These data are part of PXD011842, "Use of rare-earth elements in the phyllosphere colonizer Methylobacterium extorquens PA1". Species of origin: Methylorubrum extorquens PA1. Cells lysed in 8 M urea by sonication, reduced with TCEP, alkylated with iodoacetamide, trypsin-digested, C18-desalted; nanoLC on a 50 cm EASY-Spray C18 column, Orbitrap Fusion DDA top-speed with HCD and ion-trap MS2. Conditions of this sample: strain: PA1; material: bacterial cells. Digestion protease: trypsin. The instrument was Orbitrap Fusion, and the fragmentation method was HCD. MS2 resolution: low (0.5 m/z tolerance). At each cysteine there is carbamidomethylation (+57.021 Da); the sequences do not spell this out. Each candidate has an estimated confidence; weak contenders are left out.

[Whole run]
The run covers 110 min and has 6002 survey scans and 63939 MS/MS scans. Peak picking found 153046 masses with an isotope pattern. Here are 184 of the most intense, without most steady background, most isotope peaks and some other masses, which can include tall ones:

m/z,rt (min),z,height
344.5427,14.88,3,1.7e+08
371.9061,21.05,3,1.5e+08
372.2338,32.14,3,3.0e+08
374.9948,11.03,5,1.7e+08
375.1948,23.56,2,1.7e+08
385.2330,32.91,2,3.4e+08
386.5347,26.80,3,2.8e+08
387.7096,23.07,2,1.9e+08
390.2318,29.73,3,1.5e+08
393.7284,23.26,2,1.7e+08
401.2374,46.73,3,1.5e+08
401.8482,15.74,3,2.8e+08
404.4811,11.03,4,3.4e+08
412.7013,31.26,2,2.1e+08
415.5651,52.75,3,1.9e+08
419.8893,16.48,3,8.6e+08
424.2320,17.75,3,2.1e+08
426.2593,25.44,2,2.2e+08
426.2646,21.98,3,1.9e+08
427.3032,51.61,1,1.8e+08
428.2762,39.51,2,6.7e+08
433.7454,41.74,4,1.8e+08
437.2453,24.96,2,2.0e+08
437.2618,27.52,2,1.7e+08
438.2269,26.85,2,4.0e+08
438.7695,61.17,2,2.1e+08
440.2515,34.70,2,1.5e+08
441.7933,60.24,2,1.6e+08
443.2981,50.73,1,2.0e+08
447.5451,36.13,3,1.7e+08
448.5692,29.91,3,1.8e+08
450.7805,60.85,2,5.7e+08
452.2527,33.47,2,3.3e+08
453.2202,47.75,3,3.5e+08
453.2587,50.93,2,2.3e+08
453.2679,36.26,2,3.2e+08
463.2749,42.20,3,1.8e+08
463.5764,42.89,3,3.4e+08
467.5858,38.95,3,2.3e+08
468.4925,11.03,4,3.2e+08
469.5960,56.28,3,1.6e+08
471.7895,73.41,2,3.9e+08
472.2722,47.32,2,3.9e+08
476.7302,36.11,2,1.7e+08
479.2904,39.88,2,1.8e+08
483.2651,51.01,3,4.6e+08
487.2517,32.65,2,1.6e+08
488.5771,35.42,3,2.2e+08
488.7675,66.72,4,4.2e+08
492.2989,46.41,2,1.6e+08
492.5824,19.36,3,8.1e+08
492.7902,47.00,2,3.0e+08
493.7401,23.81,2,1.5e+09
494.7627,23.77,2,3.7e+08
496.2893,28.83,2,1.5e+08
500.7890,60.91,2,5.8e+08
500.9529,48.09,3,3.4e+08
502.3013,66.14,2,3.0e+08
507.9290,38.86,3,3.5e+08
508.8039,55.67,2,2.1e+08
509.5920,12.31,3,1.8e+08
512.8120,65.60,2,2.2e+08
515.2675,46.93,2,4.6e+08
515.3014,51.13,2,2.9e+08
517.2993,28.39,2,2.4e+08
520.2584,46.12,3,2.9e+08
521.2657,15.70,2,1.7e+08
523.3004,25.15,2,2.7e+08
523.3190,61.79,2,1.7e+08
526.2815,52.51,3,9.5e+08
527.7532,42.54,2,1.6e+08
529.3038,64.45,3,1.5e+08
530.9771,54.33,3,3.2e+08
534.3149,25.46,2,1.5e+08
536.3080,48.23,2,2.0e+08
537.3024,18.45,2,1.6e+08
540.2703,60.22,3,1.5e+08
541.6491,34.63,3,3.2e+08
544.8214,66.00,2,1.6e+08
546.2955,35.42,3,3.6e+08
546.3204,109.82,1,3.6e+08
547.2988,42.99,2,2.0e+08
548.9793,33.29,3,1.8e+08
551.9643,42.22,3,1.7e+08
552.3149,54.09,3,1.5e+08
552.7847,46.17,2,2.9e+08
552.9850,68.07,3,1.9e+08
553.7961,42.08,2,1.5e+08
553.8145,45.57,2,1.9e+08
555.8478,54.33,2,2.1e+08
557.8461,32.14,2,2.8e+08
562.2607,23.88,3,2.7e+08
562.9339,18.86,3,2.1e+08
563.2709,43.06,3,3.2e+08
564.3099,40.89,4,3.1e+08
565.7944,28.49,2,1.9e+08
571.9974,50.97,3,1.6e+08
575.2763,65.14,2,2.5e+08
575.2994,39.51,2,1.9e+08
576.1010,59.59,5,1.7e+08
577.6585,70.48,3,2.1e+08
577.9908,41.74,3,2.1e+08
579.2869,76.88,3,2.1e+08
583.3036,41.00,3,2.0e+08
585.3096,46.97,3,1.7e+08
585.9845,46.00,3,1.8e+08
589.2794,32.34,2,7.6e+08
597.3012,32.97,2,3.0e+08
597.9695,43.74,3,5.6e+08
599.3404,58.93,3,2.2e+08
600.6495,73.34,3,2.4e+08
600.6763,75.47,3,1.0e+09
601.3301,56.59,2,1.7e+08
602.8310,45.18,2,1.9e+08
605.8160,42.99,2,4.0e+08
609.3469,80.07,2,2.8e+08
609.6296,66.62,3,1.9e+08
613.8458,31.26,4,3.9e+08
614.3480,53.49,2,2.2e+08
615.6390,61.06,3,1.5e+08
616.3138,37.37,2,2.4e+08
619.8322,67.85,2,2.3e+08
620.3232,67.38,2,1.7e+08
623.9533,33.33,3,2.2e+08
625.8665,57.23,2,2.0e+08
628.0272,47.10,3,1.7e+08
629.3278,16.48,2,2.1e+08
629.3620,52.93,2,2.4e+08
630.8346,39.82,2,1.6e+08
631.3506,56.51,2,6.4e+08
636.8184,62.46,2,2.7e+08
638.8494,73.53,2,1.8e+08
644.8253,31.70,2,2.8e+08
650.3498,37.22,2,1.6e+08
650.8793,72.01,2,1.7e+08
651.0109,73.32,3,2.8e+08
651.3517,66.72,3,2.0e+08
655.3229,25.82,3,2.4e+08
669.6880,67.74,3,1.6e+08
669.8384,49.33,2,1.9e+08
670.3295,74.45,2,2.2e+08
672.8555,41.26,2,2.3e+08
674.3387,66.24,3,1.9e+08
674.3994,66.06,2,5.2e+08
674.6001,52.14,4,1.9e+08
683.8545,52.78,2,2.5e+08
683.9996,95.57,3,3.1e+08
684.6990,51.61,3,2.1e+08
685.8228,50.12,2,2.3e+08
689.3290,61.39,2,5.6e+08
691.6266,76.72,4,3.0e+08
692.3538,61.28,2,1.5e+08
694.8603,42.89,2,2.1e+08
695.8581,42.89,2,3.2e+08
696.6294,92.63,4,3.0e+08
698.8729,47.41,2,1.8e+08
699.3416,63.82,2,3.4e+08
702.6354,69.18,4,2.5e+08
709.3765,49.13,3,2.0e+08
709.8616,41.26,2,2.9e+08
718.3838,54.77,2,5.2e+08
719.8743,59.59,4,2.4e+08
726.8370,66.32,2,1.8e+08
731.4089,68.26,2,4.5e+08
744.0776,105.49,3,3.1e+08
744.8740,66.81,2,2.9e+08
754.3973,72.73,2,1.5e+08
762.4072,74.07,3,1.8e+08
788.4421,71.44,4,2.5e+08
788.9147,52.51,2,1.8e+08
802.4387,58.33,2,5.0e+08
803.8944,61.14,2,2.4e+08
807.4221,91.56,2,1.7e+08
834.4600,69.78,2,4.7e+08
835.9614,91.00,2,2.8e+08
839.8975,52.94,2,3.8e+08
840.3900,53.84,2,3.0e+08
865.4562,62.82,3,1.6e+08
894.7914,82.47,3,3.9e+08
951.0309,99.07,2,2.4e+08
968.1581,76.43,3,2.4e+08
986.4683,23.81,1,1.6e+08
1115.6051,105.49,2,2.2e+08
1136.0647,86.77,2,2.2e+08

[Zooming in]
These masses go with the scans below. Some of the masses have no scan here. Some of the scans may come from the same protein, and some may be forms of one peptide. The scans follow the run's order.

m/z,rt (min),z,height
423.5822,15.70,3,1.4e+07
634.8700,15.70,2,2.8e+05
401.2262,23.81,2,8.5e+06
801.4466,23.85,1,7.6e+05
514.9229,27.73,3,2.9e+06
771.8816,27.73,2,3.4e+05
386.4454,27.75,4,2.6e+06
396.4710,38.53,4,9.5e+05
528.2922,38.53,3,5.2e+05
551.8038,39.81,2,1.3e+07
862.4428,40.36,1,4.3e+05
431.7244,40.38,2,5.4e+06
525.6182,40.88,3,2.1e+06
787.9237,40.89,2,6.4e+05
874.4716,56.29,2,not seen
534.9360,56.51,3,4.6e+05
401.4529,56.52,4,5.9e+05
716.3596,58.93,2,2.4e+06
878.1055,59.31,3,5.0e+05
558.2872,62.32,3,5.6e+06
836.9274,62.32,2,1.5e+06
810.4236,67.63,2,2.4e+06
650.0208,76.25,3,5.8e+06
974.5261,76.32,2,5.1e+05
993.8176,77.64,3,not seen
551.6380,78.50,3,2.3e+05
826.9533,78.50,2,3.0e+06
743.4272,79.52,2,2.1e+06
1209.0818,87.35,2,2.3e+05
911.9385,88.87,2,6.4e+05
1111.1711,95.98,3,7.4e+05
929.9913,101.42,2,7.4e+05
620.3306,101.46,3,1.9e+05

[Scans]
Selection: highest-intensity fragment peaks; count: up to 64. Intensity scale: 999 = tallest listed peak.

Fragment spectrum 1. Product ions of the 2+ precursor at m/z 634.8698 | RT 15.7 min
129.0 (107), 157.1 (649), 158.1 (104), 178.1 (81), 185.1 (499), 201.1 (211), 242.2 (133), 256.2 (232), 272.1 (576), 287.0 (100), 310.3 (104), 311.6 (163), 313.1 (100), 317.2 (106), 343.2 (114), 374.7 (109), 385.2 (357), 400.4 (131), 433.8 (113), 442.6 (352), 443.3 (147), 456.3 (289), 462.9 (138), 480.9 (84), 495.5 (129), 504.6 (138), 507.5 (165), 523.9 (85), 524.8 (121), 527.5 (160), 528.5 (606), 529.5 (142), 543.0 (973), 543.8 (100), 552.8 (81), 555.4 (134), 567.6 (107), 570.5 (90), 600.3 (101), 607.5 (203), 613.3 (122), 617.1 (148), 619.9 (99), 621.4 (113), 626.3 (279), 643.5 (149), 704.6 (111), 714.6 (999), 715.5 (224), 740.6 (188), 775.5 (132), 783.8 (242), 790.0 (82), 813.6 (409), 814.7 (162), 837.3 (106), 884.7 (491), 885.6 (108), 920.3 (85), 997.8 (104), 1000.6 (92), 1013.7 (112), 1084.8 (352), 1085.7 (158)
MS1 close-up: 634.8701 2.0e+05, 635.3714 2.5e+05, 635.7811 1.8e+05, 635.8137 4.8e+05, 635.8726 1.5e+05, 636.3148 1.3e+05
Best hit: AIAEAVADKKPR - 0.99
Ion assignments:
mz,ion
157.1,a2 or y1-18
185.1,b2
256.2,b3
272.1,y2
385.2,b4
400.4,y3
442.6,y8^2
456.3,b5
507.5,y9^2
528.5,y4
529.5,y4 isotope
543.0,y10^2
555.4,b6
643.5,y5
714.6,y6
715.5,y6 isotope
813.6,y7
814.7,y7 isotope
884.7,y8
885.6,y8 isotope
1013.7,y9
1084.8,y10
1085.7,y10 isotope

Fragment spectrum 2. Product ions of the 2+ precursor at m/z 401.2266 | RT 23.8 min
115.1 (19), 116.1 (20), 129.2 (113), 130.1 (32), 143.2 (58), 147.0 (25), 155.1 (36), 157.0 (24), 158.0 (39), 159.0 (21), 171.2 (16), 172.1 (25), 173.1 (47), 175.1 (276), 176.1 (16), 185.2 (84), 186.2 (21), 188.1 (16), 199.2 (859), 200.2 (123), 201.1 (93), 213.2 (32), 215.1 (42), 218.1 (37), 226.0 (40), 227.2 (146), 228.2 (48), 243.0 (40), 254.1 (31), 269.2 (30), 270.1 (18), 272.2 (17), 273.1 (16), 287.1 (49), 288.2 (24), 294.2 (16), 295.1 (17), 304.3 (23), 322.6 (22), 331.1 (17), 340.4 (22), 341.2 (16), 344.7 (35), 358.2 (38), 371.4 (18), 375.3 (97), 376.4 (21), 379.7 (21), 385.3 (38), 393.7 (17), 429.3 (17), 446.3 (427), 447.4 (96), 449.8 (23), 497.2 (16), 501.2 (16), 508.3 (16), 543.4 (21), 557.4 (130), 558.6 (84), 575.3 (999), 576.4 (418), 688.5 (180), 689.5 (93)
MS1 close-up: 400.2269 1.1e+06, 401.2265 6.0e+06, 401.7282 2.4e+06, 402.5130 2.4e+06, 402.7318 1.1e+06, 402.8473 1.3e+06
Best hit: LLEAAER - 0.99
Ion assignments:
mz,ion
175.1,y1
199.2,a2
227.2,b2
287.1,y2-17
304.3,y2
344.7,y6^2
358.2,y3-17
375.3,y3
376.4,y3 isotope
446.3,y4
447.4,y4 isotope
557.4,y5-18
575.3,y5
576.4,y5 isotope
688.5,y6
689.5,y6 isotope

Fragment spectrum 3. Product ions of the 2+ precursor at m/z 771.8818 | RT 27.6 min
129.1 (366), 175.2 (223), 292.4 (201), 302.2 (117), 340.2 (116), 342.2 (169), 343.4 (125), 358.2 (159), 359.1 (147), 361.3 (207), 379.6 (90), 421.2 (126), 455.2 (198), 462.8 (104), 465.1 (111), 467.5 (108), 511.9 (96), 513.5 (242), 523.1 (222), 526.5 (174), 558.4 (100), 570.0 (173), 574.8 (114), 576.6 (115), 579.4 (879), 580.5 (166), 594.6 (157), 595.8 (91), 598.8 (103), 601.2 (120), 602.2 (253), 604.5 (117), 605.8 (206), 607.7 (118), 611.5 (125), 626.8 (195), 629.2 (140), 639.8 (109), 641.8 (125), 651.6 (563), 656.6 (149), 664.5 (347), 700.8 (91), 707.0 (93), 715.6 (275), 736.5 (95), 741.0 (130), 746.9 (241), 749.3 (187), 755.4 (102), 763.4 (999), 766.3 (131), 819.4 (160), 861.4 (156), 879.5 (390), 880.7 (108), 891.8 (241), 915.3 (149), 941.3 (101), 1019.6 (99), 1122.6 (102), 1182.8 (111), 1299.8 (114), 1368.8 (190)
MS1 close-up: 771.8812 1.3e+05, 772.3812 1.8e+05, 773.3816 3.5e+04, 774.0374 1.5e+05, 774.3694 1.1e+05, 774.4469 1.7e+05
Best hit: LKYTEEDFRGER - 0.98
Ion assignments:
mz,ion
175.2,y1
361.3,y3
570.0,y9^2
651.6,y10^2
664.5,y5
715.6,y11^2
736.5,a6
879.5,b7
880.7,b7 isotope
1182.8,b9
1368.8,b11

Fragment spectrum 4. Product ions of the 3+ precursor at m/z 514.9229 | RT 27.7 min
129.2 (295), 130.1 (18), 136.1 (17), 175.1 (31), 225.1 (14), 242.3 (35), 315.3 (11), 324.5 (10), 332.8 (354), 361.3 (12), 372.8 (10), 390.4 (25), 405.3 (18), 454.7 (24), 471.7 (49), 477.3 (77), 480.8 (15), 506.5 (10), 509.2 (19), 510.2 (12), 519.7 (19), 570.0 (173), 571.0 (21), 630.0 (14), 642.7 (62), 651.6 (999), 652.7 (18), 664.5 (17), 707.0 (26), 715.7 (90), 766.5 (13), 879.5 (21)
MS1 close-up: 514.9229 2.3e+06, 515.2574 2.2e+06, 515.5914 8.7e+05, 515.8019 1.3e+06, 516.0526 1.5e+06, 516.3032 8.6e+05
Same neutral mass as scan 3, in a different charge state and at about the same time. Recurring here: scan 3's b7, y1, y9^2, y10^2 and y11^2.
Best hit: LKYTEEDFRGER - 0.99
Ion assignments:
mz,ion
175.1,y1
242.3,b2
332.8,y5^2
390.4,y6^2
454.7,y7^2
477.3,y11^3
570.0,y9^2
651.6,y10^2
715.7,y11^2
879.5,b7

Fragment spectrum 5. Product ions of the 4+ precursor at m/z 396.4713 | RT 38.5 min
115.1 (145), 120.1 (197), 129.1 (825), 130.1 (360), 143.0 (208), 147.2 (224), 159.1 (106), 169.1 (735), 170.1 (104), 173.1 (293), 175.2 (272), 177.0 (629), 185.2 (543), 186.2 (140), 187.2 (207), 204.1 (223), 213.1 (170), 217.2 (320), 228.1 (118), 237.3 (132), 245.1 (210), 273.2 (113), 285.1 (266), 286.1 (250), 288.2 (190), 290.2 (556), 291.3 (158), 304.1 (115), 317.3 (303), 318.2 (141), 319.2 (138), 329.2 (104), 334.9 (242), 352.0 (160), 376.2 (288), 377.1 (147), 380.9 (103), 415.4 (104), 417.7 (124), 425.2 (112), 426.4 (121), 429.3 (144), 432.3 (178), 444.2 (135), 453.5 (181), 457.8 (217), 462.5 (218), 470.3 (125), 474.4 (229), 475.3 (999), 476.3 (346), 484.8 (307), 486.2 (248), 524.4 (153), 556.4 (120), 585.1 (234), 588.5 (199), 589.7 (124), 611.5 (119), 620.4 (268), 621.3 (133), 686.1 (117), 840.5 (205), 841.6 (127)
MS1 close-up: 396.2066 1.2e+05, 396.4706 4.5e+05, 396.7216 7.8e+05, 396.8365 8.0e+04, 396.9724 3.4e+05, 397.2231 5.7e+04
Best hit: VLMATVKGDVHDIGK - 0.99
Ion assignments:
mz,ion
129.1,y1-18
147.2,y1
185.2,a2
187.2,y2-17
204.1,y2
213.1,b2
317.3,y3
432.3,y4
484.8,y9^2
585.1,y11^2
620.4,y12^2
686.1,y13^2
840.5,y8
841.6,y8 isotope

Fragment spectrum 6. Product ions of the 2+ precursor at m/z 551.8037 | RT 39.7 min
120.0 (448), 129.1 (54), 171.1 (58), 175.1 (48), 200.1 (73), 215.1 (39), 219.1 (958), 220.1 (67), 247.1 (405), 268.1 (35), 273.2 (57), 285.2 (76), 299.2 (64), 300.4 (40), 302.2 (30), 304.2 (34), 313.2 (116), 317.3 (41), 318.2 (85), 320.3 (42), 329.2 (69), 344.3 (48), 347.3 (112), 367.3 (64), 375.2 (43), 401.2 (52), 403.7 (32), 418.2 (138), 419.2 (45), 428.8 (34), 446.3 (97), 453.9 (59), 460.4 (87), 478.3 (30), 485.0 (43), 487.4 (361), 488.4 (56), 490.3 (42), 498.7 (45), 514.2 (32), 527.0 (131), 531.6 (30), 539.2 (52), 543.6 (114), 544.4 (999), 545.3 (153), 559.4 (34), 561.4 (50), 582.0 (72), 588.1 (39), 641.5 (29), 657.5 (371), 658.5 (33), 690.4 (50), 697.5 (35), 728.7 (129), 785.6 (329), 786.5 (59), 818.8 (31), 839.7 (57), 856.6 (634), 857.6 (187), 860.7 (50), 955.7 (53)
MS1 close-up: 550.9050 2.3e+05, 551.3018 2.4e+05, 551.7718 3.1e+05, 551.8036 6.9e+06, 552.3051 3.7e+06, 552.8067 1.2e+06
Best hit: FVAGAIGPTNR - 0.99
Ion assignments:
mz,ion
175.1,y1
219.1,a2
247.1,b2
318.2,b3
347.3,a4
375.2,b4
446.3,b5
487.4,y4
488.4,y4 isotope
544.4,y5
545.3,y5 isotope
559.4,b6
657.5,y6
658.5,y6 isotope
728.7,y7
785.6,y8
856.6,y9
857.6,y9 isotope
955.7,y10

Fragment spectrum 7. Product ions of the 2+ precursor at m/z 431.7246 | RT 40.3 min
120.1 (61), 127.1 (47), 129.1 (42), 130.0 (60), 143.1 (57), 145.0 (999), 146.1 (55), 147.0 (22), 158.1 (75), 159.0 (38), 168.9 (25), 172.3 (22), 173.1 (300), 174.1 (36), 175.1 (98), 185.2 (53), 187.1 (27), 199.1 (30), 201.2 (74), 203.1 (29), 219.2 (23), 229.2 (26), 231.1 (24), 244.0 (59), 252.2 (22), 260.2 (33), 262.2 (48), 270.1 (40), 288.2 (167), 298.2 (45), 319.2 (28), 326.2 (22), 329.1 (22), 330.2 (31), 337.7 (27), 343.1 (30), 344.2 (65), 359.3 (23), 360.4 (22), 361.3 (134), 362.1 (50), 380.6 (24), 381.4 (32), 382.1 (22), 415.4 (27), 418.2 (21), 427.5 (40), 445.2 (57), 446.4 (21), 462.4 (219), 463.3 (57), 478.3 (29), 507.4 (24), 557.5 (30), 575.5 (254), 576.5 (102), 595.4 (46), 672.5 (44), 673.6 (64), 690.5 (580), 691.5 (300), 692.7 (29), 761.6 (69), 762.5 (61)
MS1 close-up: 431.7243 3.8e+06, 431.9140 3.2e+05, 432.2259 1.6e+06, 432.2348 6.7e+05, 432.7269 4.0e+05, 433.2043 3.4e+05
Best hit: TADLTWR - 0.99
Ion assignments:
mz,ion
145.0,a2
173.1,b2
175.1,y1
260.2,a3
288.2,b3
361.3,y2
462.4,y3
463.3,y3 isotope
557.5,y4-18
575.5,y4
576.5,y4 isotope
672.5,y5-18
690.5,y5
691.5,y5 isotope

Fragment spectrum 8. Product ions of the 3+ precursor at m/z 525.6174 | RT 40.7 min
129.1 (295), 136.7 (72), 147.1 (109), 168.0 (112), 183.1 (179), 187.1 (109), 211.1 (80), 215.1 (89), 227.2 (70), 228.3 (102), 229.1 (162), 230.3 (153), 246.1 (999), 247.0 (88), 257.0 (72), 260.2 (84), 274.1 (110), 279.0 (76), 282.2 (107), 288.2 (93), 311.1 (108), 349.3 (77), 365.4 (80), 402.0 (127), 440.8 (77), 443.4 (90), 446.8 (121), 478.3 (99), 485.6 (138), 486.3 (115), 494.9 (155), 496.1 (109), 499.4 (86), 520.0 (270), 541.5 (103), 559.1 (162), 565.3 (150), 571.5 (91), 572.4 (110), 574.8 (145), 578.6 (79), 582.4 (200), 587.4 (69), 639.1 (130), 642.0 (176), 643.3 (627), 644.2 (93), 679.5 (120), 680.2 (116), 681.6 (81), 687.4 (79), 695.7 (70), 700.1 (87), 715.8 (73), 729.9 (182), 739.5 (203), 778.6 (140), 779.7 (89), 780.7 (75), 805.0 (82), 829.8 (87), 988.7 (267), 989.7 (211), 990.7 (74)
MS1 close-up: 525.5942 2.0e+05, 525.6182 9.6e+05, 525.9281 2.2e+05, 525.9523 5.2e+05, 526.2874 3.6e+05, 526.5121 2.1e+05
Best hit: CIQGKPIVNSISMK - 0.99
Ion assignments:
mz,ion
147.1,y1
246.1,a2
260.2,y2-18
365.4,y3
478.3,y4
494.9,y9^2
520.0,prec-18^3
559.1,y10^2
565.3,y5
578.6,y11-18^2
679.5,y6
778.6,y7
779.7,y7 isotope
988.7,y9
989.7,y9 isotope

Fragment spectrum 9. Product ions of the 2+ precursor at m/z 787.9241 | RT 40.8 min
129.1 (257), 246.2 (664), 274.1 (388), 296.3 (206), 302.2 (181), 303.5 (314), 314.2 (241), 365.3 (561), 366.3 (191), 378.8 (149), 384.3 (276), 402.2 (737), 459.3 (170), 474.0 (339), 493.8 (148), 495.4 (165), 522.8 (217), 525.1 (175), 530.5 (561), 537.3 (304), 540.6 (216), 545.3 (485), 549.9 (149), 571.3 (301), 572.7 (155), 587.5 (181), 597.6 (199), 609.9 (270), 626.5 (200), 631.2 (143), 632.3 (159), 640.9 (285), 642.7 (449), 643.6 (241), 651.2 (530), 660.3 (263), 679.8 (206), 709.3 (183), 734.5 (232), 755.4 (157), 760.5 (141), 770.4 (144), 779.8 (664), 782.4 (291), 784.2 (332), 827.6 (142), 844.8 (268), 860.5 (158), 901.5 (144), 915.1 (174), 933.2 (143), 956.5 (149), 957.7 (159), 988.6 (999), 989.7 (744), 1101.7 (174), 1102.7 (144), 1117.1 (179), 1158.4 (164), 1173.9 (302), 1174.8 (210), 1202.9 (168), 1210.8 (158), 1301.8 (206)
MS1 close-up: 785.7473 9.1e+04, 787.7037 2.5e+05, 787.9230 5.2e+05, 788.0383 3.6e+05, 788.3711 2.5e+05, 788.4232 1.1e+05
Best hit: CIQGKPIVNSISMK - 0.90
Ion assignments:
mz,ion
129.1,y1-18
246.2,a2
274.1,b2
365.3,y3
366.3,y3 isotope
384.3,b3-18
402.2,b3
459.3,b4
587.5,b5 or y11^2
988.6,y9
989.7,y9 isotope
1173.9,y11
1174.8,y11 isotope
1210.8,b11
1301.8,y12

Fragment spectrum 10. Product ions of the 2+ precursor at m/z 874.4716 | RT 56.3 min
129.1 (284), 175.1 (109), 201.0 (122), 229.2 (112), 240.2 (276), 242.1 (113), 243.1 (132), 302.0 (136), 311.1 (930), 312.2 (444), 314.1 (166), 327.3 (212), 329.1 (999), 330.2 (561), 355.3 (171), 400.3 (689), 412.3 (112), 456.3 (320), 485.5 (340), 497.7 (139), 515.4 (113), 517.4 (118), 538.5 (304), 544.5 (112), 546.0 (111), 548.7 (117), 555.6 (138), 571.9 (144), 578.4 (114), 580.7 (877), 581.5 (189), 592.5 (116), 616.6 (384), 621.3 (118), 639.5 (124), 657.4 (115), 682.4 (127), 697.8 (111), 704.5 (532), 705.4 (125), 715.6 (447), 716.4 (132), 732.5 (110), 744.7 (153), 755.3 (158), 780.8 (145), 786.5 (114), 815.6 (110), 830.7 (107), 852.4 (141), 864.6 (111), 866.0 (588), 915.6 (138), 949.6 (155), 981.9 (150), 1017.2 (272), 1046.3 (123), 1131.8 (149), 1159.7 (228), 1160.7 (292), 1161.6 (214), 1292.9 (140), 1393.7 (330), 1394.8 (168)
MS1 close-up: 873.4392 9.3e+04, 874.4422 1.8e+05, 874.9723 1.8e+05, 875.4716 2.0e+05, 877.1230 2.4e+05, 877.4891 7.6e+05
Best hit: KLITNNDYAAALDVAR - 0.90
Ion assignments:
mz,ion
175.1,y1
229.2,y2-17
242.1,b2
327.3,a3 or y3-18
355.3,b3
456.3,b4
715.6,y7
716.4,y7 isotope
786.5,y8
949.6,y9
1160.7,y11-18
1161.6,y11-18 isotope
1292.9,y12
1393.7,y13
1394.8,y13 isotope

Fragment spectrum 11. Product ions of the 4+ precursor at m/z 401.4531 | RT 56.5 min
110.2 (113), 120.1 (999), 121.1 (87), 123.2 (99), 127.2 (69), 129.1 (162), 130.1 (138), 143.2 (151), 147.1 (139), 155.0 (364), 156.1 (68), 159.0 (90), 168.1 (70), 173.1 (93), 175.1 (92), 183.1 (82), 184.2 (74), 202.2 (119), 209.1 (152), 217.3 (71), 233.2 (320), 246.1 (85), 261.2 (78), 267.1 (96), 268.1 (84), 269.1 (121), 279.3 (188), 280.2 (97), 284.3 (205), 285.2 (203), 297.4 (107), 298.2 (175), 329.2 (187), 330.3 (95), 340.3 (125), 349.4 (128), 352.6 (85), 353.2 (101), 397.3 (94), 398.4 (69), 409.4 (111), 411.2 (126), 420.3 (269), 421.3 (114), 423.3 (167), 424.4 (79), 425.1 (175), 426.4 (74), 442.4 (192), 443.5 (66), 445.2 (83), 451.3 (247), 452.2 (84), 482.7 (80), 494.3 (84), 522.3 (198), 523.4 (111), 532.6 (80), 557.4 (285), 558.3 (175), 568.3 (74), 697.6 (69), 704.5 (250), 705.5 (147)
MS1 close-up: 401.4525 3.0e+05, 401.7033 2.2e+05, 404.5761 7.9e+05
Best hit: EAMHAVFLFHCIK - 0.99
Ion assignments:
mz,ion
110.2,imm. H
120.1,imm. F
129.1,y1-18
147.1,y1
173.1,a2
183.1,b2-18
397.3,prec-18^4
409.4,y6^2
420.3,y3
451.3,b4-18
452.2,b4-18 isotope
522.3,b5-18
532.6,y8^2
557.4,y4
568.3,y9^2
704.5,y5
705.5,y5 isotope

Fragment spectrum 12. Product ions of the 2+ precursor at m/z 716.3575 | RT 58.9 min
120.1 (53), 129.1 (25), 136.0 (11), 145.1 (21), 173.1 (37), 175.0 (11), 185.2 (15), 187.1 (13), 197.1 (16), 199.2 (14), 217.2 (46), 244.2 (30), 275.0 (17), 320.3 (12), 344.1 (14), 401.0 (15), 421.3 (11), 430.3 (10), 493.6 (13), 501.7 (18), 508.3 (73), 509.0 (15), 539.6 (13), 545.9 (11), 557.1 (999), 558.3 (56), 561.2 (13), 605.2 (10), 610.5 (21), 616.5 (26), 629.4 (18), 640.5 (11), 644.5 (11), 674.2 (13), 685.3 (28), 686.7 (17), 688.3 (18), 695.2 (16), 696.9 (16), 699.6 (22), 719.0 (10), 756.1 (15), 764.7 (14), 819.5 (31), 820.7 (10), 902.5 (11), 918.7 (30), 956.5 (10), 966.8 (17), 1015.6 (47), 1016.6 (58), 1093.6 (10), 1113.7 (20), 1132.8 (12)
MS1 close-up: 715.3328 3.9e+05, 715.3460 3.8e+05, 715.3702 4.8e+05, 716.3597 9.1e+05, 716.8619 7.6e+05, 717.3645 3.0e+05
Best hit: TAFPPVDGTEIER - 0.99
Ion assignments:
mz,ion
120.1,imm. F
145.1,a2
173.1,b2
508.3,y9^2
557.1,y10^2
819.5,y7
820.7,y7 isotope
918.7,y8

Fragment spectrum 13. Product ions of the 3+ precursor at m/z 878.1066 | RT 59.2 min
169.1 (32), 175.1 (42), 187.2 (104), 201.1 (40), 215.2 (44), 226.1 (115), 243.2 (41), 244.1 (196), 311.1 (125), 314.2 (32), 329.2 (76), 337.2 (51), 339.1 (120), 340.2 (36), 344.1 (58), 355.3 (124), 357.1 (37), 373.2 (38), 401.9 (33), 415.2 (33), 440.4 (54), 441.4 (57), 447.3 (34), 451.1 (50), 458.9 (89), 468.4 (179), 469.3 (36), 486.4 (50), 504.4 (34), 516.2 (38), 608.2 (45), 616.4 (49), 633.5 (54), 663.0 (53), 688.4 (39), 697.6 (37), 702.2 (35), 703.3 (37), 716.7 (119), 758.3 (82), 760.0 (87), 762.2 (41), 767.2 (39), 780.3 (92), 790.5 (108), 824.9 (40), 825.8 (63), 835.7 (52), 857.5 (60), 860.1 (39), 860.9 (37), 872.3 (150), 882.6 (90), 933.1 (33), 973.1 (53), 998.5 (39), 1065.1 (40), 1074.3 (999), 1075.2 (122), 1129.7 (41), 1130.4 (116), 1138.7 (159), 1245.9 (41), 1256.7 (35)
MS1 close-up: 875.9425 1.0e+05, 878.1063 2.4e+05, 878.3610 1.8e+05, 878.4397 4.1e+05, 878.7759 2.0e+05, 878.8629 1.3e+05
Best hit: AATIEPGQTIAGEHQGEYYGTVLAR - 0.99
Ion assignments:
mz,ion
175.1,y1
226.1,b3-18
244.1,b3
339.1,b4-18
357.1,b4
440.4,y4-18
468.4,b5-18
469.3,b5-18 isotope
486.4,b5
616.4,y6
697.6,y12^2
716.7,y20^3
790.5,y14^2
825.8,y15^2
872.3,prec-18^3
882.6,y16^2
933.1,y17^2
1074.3,y20^2
1138.7,y21^2
1245.9,y23^2
1256.7,y11

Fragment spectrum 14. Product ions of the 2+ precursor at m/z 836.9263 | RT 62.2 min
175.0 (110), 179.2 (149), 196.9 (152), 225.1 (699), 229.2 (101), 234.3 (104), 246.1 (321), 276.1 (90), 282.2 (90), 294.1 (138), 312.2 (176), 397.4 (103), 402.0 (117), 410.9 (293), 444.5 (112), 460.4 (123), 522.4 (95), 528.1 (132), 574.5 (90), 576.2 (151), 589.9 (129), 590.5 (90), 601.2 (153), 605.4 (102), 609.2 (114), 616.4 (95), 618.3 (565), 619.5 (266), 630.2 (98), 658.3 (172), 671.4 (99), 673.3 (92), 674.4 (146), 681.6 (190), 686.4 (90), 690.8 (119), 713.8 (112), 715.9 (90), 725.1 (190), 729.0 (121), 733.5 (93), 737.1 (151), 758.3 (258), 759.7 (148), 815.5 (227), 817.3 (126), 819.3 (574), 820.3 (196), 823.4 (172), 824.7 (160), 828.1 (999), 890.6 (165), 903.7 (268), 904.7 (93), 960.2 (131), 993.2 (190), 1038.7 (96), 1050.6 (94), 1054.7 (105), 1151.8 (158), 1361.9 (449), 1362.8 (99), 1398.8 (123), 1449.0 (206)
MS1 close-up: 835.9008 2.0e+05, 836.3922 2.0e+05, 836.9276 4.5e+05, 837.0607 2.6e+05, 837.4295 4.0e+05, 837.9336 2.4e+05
Best hit: HSSPLTFGLNCALGAK - 0.99
Ion assignments:
mz,ion
225.1,b2
312.2,b3
522.4,b5
528.1,b10^2
605.4,b6-18
681.6,y13^2
725.1,y14^2
733.5,y7
828.1,prec-18^2
903.7,y9
904.7,y9 isotope
1050.6,y10
1054.7,b10
1151.8,y11
1361.9,y13
1362.8,y13 isotope
1398.8,b13
1449.0,y14

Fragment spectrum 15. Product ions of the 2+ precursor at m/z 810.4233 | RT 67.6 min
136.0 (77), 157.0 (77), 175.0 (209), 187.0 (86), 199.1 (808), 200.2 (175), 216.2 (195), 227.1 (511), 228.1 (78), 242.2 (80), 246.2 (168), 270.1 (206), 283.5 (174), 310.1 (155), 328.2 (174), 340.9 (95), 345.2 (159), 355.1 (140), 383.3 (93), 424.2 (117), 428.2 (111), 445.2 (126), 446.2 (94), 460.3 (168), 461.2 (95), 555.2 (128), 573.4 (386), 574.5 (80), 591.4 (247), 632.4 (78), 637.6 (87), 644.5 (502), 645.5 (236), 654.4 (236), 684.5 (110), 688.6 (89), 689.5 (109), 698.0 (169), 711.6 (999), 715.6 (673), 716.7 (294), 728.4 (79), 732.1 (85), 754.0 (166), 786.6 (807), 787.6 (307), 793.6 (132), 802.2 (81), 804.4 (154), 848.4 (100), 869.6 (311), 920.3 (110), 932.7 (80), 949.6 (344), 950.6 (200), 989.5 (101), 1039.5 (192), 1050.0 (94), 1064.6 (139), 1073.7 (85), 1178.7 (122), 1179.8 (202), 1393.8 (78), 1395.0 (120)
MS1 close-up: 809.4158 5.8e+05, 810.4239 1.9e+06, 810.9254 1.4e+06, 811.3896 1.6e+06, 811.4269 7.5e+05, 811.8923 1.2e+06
Compared with scan 10, this peptide measures about 128.10 Da lighter. The peaks in common include that scan's y1, y7, y8, y9 and y13. Moved by the same mass: scan 10's b3 to 227.1 (b2 here), b4 to 328.2 (b3 here).
Best hit: LITNNDYAAALDVAR - 0.99
Ion assignments:
mz,ion
136.0,imm. Y
157.0,y1-18
175.0,y1
199.1,a2
227.1,b2
246.2,y2
328.2,b3
345.2,y3
424.2,b4-18
460.3,y4
573.4,y5
574.5,y5 isotope
644.5,y6
645.5,y6 isotope
654.4,b6-17
715.6,y7
716.7,y7 isotope
754.0,y14^2
786.6,y8
787.6,y8 isotope
932.7,y9-17
949.6,y9
950.6,y9 isotope
1064.6,y10
1178.7,y11
1393.8,y13

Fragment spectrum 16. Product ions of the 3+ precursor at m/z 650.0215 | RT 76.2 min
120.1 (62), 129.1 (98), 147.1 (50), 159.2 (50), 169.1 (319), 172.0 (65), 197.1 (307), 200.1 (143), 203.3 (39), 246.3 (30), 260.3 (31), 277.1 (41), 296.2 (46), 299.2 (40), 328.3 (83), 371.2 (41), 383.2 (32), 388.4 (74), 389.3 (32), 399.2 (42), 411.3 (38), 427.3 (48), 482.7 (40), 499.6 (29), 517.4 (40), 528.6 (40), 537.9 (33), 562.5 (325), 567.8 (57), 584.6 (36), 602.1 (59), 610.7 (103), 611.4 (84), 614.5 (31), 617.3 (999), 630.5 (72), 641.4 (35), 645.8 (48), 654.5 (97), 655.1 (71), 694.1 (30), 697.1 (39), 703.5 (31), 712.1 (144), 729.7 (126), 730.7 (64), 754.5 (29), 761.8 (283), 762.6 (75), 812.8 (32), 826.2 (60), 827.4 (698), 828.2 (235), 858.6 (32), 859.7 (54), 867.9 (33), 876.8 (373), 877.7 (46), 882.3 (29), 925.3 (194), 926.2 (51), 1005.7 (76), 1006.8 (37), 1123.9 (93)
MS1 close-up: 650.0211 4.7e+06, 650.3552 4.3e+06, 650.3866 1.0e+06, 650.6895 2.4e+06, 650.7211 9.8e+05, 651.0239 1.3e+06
Best hit: VPVMVDSSKFEVIEAGLK - 0.99
Ion assignments:
mz,ion
120.1,imm. F
129.1,y1-18
197.1,b2
260.3,y2
388.4,y4
427.3,b4
517.4,y5
610.7,b11^2
617.3,y17^3
630.5,y6
641.4,b6
654.5,y12^2
712.1,y13^2
729.7,y7
730.7,y7 isotope
761.8,y14^2
827.4,y15^2
858.6,y8
876.8,y16^2
925.3,y17^2
1005.7,y9
1006.8,y9 isotope

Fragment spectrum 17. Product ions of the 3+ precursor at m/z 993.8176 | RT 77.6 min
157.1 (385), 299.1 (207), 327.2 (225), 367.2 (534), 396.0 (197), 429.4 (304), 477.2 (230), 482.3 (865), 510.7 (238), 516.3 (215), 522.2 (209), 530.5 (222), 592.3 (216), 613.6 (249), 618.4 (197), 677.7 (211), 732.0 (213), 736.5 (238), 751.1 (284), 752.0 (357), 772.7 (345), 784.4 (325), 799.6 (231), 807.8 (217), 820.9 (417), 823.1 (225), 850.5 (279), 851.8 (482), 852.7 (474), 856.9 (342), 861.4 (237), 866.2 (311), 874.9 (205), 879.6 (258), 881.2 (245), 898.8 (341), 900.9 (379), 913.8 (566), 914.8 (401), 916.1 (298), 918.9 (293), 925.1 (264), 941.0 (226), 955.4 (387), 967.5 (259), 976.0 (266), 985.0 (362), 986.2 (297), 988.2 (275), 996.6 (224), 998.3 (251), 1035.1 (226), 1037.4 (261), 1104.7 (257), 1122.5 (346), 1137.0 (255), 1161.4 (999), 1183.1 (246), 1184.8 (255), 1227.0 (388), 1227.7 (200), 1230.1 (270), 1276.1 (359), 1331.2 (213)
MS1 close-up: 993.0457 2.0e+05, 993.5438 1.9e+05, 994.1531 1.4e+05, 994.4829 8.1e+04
Best hit: DSIIVMHDCLPVAAPMADRDPMQAGIR - 0.90
Ion assignments:
mz,ion
157.1,y1-18
327.2,y3-18
429.4,b4
522.2,y9^2
898.8,y17^2
955.4,y18^2 or y26^3
1035.1,y19^2
1104.7,b20^2
1161.4,y21^2
1227.0,y22^2
1276.1,y23^2

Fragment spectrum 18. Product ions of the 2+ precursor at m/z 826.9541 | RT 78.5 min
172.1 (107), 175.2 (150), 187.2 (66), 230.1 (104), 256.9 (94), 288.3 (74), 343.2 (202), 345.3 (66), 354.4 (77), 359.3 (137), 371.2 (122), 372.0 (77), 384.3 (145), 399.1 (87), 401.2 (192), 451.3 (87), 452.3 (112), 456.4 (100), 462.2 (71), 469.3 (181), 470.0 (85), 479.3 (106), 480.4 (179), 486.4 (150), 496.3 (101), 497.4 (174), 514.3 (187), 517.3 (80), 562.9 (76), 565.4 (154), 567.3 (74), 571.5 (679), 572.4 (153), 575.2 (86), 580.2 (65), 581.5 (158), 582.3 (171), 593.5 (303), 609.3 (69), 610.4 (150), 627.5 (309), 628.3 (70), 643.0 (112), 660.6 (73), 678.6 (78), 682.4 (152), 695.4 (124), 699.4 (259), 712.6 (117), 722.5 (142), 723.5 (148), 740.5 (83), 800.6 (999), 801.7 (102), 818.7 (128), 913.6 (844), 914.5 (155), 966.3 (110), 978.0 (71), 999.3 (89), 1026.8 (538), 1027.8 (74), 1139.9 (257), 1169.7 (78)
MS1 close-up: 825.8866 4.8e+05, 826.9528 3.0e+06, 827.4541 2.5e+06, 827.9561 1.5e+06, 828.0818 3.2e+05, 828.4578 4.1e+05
Best hit: GNNDLLILTQPDAIR - 0.99
Ion assignments:
mz,ion
172.1,b2
175.2,y1
288.3,y2
359.3,y3
384.3,b4-17
401.2,b4
456.4,y4-18
486.4,a5
496.3,b5-18
497.4,b5-17
514.3,b5
571.5,y5
572.4,y5 isotope
609.3,b6-18
610.4,b6-17
627.5,b6
628.3,b6 isotope
682.4,y6-17
699.4,y6
722.5,b7-18
723.5,b7-17
740.5,b7
800.6,y7
801.7,y7 isotope
913.6,y8
914.5,y8 isotope
1026.8,y9
1027.8,y9 isotope
1139.9,y10

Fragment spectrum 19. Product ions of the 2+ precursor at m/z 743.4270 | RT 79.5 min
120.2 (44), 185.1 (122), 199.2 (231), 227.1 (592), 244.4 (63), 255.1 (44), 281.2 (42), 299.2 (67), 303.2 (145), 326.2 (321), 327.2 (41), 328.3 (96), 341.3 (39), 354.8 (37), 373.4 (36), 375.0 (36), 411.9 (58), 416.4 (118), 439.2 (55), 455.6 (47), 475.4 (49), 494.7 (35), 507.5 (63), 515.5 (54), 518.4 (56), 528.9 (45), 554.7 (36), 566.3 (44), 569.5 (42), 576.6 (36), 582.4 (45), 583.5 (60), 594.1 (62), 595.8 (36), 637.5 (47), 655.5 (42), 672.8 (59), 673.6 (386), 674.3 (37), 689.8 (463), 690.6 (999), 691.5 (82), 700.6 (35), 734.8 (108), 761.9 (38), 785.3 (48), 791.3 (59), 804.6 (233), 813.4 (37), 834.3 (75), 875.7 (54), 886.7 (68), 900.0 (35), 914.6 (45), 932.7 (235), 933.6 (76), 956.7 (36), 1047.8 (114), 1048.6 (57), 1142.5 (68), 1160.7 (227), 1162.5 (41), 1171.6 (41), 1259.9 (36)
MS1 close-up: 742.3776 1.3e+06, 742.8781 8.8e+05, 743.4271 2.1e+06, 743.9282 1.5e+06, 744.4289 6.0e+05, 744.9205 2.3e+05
Best hit: ILVLDGAMGTVIQR - 0.99
Ion assignments:
mz,ion
199.2,a2
227.1,b2
303.2,y2
326.2,b3
416.4,y3
439.2,b4
515.5,y4
583.5,a6
655.5,y6-18
673.6,y6
734.8,prec-18^2
804.6,y7
813.4,b8
875.7,y8
914.6,y9-18
932.7,y9
933.6,y9 isotope
1047.8,y10
1160.7,y11
1259.9,y12

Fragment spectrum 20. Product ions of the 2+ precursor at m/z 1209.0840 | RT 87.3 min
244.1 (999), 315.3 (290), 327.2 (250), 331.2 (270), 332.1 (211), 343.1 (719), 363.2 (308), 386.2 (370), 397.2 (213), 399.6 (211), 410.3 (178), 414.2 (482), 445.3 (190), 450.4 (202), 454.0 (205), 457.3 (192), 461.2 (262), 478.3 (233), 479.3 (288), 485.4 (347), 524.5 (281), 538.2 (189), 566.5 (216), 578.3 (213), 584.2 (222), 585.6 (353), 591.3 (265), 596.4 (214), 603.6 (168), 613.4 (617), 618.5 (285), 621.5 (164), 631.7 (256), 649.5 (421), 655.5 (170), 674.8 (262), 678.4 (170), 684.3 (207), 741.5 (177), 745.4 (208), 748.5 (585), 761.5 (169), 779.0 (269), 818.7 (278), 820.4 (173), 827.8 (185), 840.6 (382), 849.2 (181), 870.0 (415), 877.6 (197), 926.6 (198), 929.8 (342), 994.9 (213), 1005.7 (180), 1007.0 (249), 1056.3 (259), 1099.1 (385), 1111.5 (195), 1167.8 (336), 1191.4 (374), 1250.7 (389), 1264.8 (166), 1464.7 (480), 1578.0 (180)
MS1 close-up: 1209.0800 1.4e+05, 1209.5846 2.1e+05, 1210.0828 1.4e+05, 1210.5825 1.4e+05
Best hit: DQVAAGAQVIDVNMDEGLLDSEK - 0.99
Ion assignments:
mz,ion
244.1,b2
315.3,a3
343.1,b3
363.2,y3
397.2,b4-17
414.2,b4
457.3,a5
461.2,y4-17
478.3,y4
485.4,b5
524.5,b6-18
591.3,y5
596.4,b7-17
613.4,b7
741.5,b8
761.5,y7
840.6,b9
1005.7,y9
1167.8,b12
1250.7,y11
1264.8,b13-17
1464.7,y13
1578.0,y14

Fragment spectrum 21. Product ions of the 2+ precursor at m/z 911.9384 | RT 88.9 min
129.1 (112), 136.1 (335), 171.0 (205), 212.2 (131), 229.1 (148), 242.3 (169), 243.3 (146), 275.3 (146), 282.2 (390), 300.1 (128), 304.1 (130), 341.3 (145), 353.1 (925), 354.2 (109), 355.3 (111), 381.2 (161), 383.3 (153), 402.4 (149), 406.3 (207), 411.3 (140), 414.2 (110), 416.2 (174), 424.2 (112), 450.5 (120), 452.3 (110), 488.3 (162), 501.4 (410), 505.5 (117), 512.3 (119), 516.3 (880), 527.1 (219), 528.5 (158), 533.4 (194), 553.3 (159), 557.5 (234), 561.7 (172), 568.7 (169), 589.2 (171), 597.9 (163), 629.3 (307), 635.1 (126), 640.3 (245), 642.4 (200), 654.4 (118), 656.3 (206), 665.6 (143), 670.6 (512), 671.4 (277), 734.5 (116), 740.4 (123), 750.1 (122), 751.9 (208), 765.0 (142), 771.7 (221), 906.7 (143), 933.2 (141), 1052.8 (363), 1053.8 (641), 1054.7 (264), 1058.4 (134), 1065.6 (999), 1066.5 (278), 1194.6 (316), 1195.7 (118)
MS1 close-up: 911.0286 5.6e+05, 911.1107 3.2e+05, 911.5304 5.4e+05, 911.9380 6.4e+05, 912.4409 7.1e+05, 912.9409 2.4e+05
Best hit: (-17.03)-QAVAYLEPFMEEEKR - 0.90
Ion assignments:
mz,ion
136.1,imm. Y
282.2,b3
353.1,b4
354.2,b4 isotope
488.3,a5
516.3,b5
533.4,y8^2
597.9,y9^2
629.3,b6
654.4,y10^2
740.4,b7-18
771.7,y12^2
1065.6,y8
1066.5,y8 isotope
1194.6,y9
1195.7,y9 isotope

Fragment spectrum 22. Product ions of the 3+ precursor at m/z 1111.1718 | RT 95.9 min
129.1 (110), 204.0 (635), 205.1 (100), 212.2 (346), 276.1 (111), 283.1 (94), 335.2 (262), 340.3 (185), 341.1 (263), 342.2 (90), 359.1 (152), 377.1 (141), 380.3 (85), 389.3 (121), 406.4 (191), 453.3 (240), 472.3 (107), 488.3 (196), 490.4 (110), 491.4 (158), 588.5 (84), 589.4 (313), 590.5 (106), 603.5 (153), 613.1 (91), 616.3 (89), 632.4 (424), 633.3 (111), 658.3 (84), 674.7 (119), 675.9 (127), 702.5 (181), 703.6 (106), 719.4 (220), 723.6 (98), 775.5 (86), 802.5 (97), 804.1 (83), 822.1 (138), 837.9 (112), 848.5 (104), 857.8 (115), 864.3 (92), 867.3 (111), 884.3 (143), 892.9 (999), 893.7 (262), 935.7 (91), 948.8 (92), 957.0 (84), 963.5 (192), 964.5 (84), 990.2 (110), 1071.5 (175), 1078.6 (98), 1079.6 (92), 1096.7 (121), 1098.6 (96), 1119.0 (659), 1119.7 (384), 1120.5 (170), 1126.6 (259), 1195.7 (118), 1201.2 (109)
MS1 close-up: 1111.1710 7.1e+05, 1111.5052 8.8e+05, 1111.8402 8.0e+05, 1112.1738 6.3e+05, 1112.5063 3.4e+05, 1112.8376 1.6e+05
Best hit: ICDTLVCAYPNAGLPNEFGLYDESPEAMGK - 0.90
Ion assignments:
mz,ion
204.0,y2 or y4^2
335.2,y3
389.3,b3
406.4,y4
472.3,b4-18
632.4,y6
633.3,y6 isotope
702.5,b6
703.6,b6 isotope
719.4,y7
848.5,y8
963.5,y9
964.5,y9 isotope
1078.6,b9-18
1096.7,b9
1119.0,y21^2
1126.6,y10

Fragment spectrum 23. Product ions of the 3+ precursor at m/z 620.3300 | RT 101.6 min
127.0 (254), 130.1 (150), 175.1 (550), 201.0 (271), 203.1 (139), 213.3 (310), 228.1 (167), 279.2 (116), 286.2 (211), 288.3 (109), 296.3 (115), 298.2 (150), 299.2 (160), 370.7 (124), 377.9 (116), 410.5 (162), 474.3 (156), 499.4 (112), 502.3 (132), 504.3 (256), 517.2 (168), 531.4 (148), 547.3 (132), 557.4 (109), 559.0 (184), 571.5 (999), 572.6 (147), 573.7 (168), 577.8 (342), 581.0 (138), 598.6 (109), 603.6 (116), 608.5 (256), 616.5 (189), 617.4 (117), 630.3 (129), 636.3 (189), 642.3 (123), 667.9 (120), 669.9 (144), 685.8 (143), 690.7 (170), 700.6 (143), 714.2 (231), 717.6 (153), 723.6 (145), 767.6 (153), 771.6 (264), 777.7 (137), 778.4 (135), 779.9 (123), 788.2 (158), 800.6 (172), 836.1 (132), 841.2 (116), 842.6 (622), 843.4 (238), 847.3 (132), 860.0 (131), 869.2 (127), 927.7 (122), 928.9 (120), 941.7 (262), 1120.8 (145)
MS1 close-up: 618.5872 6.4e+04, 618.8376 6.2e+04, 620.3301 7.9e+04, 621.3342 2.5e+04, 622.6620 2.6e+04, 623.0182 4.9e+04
Best hit: AMVEFLNLVAAEPDIAR - 0.99
Ion assignments:
mz,ion
175.1,y1
203.1,b2
474.3,y4
571.5,y5
572.6,y5 isotope
700.6,y6
771.6,y7
842.6,y8
843.4,y8 isotope
941.7,y9

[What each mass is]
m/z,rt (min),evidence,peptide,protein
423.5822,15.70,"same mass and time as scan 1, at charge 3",AIAEAVADKKPR,Methionine synthase (B7KV74)
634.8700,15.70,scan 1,AIAEAVADKKPR,Methionine synthase (B7KV74)
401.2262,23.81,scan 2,LLEAAER,Methionine synthase (B7KV74)
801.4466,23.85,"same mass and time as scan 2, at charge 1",LLEAAER,Methionine synthase (B7KV74)
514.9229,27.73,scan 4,LKYTEEDFRGER,Methionine synthase (B7KV74)
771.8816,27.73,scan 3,LKYTEEDFRGER,Methionine synthase (B7KV74)
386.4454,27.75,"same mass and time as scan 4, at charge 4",LKYTEEDFRGER,Methionine synthase (B7KV74)
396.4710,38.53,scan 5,VLMATVKGDVHDIGK,Methionine synthase (B7KV74)
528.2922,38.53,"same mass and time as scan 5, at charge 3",VLMATVKGDVHDIGK,Methionine synthase (B7KV74)
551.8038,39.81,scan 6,FVAGAIGPTNR,Methionine synthase (B7KV74)
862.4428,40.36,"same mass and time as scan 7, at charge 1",TADLTWR,Methionine synthase (B7KV74)
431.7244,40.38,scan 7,TADLTWR,Methionine synthase (B7KV74)
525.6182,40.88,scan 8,CIQGKPIVNSISMK,Methionine synthase (B7KV74)
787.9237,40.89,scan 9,CIQGKPIVNSISMK,Methionine synthase (B7KV74)
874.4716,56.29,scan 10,KLITNNDYAAALDVAR,Methionine synthase (B7KV74)
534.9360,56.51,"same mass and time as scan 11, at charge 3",EAMHAVFLFHCIK,Methionine synthase (B7KV74)
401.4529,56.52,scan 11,EAMHAVFLFHCIK,Methionine synthase (B7KV74)
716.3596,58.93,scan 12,TAFPPVDGTEIER,Methionine synthase (B7KV74)
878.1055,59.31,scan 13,AATIEPGQTIAGEHQGEYYGTVLAR,Class I SAM-dependent methyltransferase (A0AAX3WGZ1)
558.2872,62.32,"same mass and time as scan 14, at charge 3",HSSPLTFGLNCALGAK,Methionine synthase (B7KV74)
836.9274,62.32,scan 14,HSSPLTFGLNCALGAK,Methionine synthase (B7KV74)
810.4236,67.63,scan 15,LITNNDYAAALDVAR,Methionine synthase (B7KV74)
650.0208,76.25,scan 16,VPVMVDSSKFEVIEAGLK,Methionine synthase (B7KV74)
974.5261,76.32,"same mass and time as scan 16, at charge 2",VPVMVDSSKFEVIEAGLK,Methionine synthase (B7KV74)
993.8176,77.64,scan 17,DSIIVMHDCLPVAAPMADRDPMQAGIR,Class I SAM-dependent methyltransferase (A0AAX3WGZ1)
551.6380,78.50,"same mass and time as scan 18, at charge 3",GNNDLLILTQPDAIR,Methionine synthase (B7KV74)
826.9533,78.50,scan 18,GNNDLLILTQPDAIR,Methionine synthase (B7KV74)
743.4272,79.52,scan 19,ILVLDGAMGTVIQR,Methionine synthase (B7KV74)
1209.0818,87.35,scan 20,DQVAAGAQVIDVNMDEGLLDSEK,Methionine synthase (B7KV74)
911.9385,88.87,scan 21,(-17.03)-QAVAYLEPFMEEEKR,Methionine synthase (B7KV74)
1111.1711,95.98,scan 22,ICDTLVCAYPNAGLPNEFGLYDESPEAMGK,Methionine synthase (B7KV74)
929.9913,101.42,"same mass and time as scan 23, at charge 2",AMVEFLNLVAAEPDIAR,Methionine synthase (B7KV74)
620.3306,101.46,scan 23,AMVEFLNLVAAEPDIAR,Methionine synthase (B7KV74)

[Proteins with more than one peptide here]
- Scans 1, 2, 3, 4, 5, 6, 7, 8, 9, 10, 11, 12, 14, 15, 16, 18, 19, 20, 21, 22 and 23: 19 peptides of Methionine synthase (Mchl_1882, B7KV74, Methylorubrum extorquens). These scans cover residues 2-14, 24-49, 59-73, 135-145, 244-259, 271-300, 327-338, 380-467, 584-596, 638-644, 655-661, 733-747 and 761-775 of its 1250 residues.
- Scans 13 and 17: 2 peptides of Class I SAM-dependent methyltransferase (KEC54_27085, A0AAX3WGZ1, Methylorubrum extorquens). These scans cover residues 2-26 and 127-153 of its 263 residues.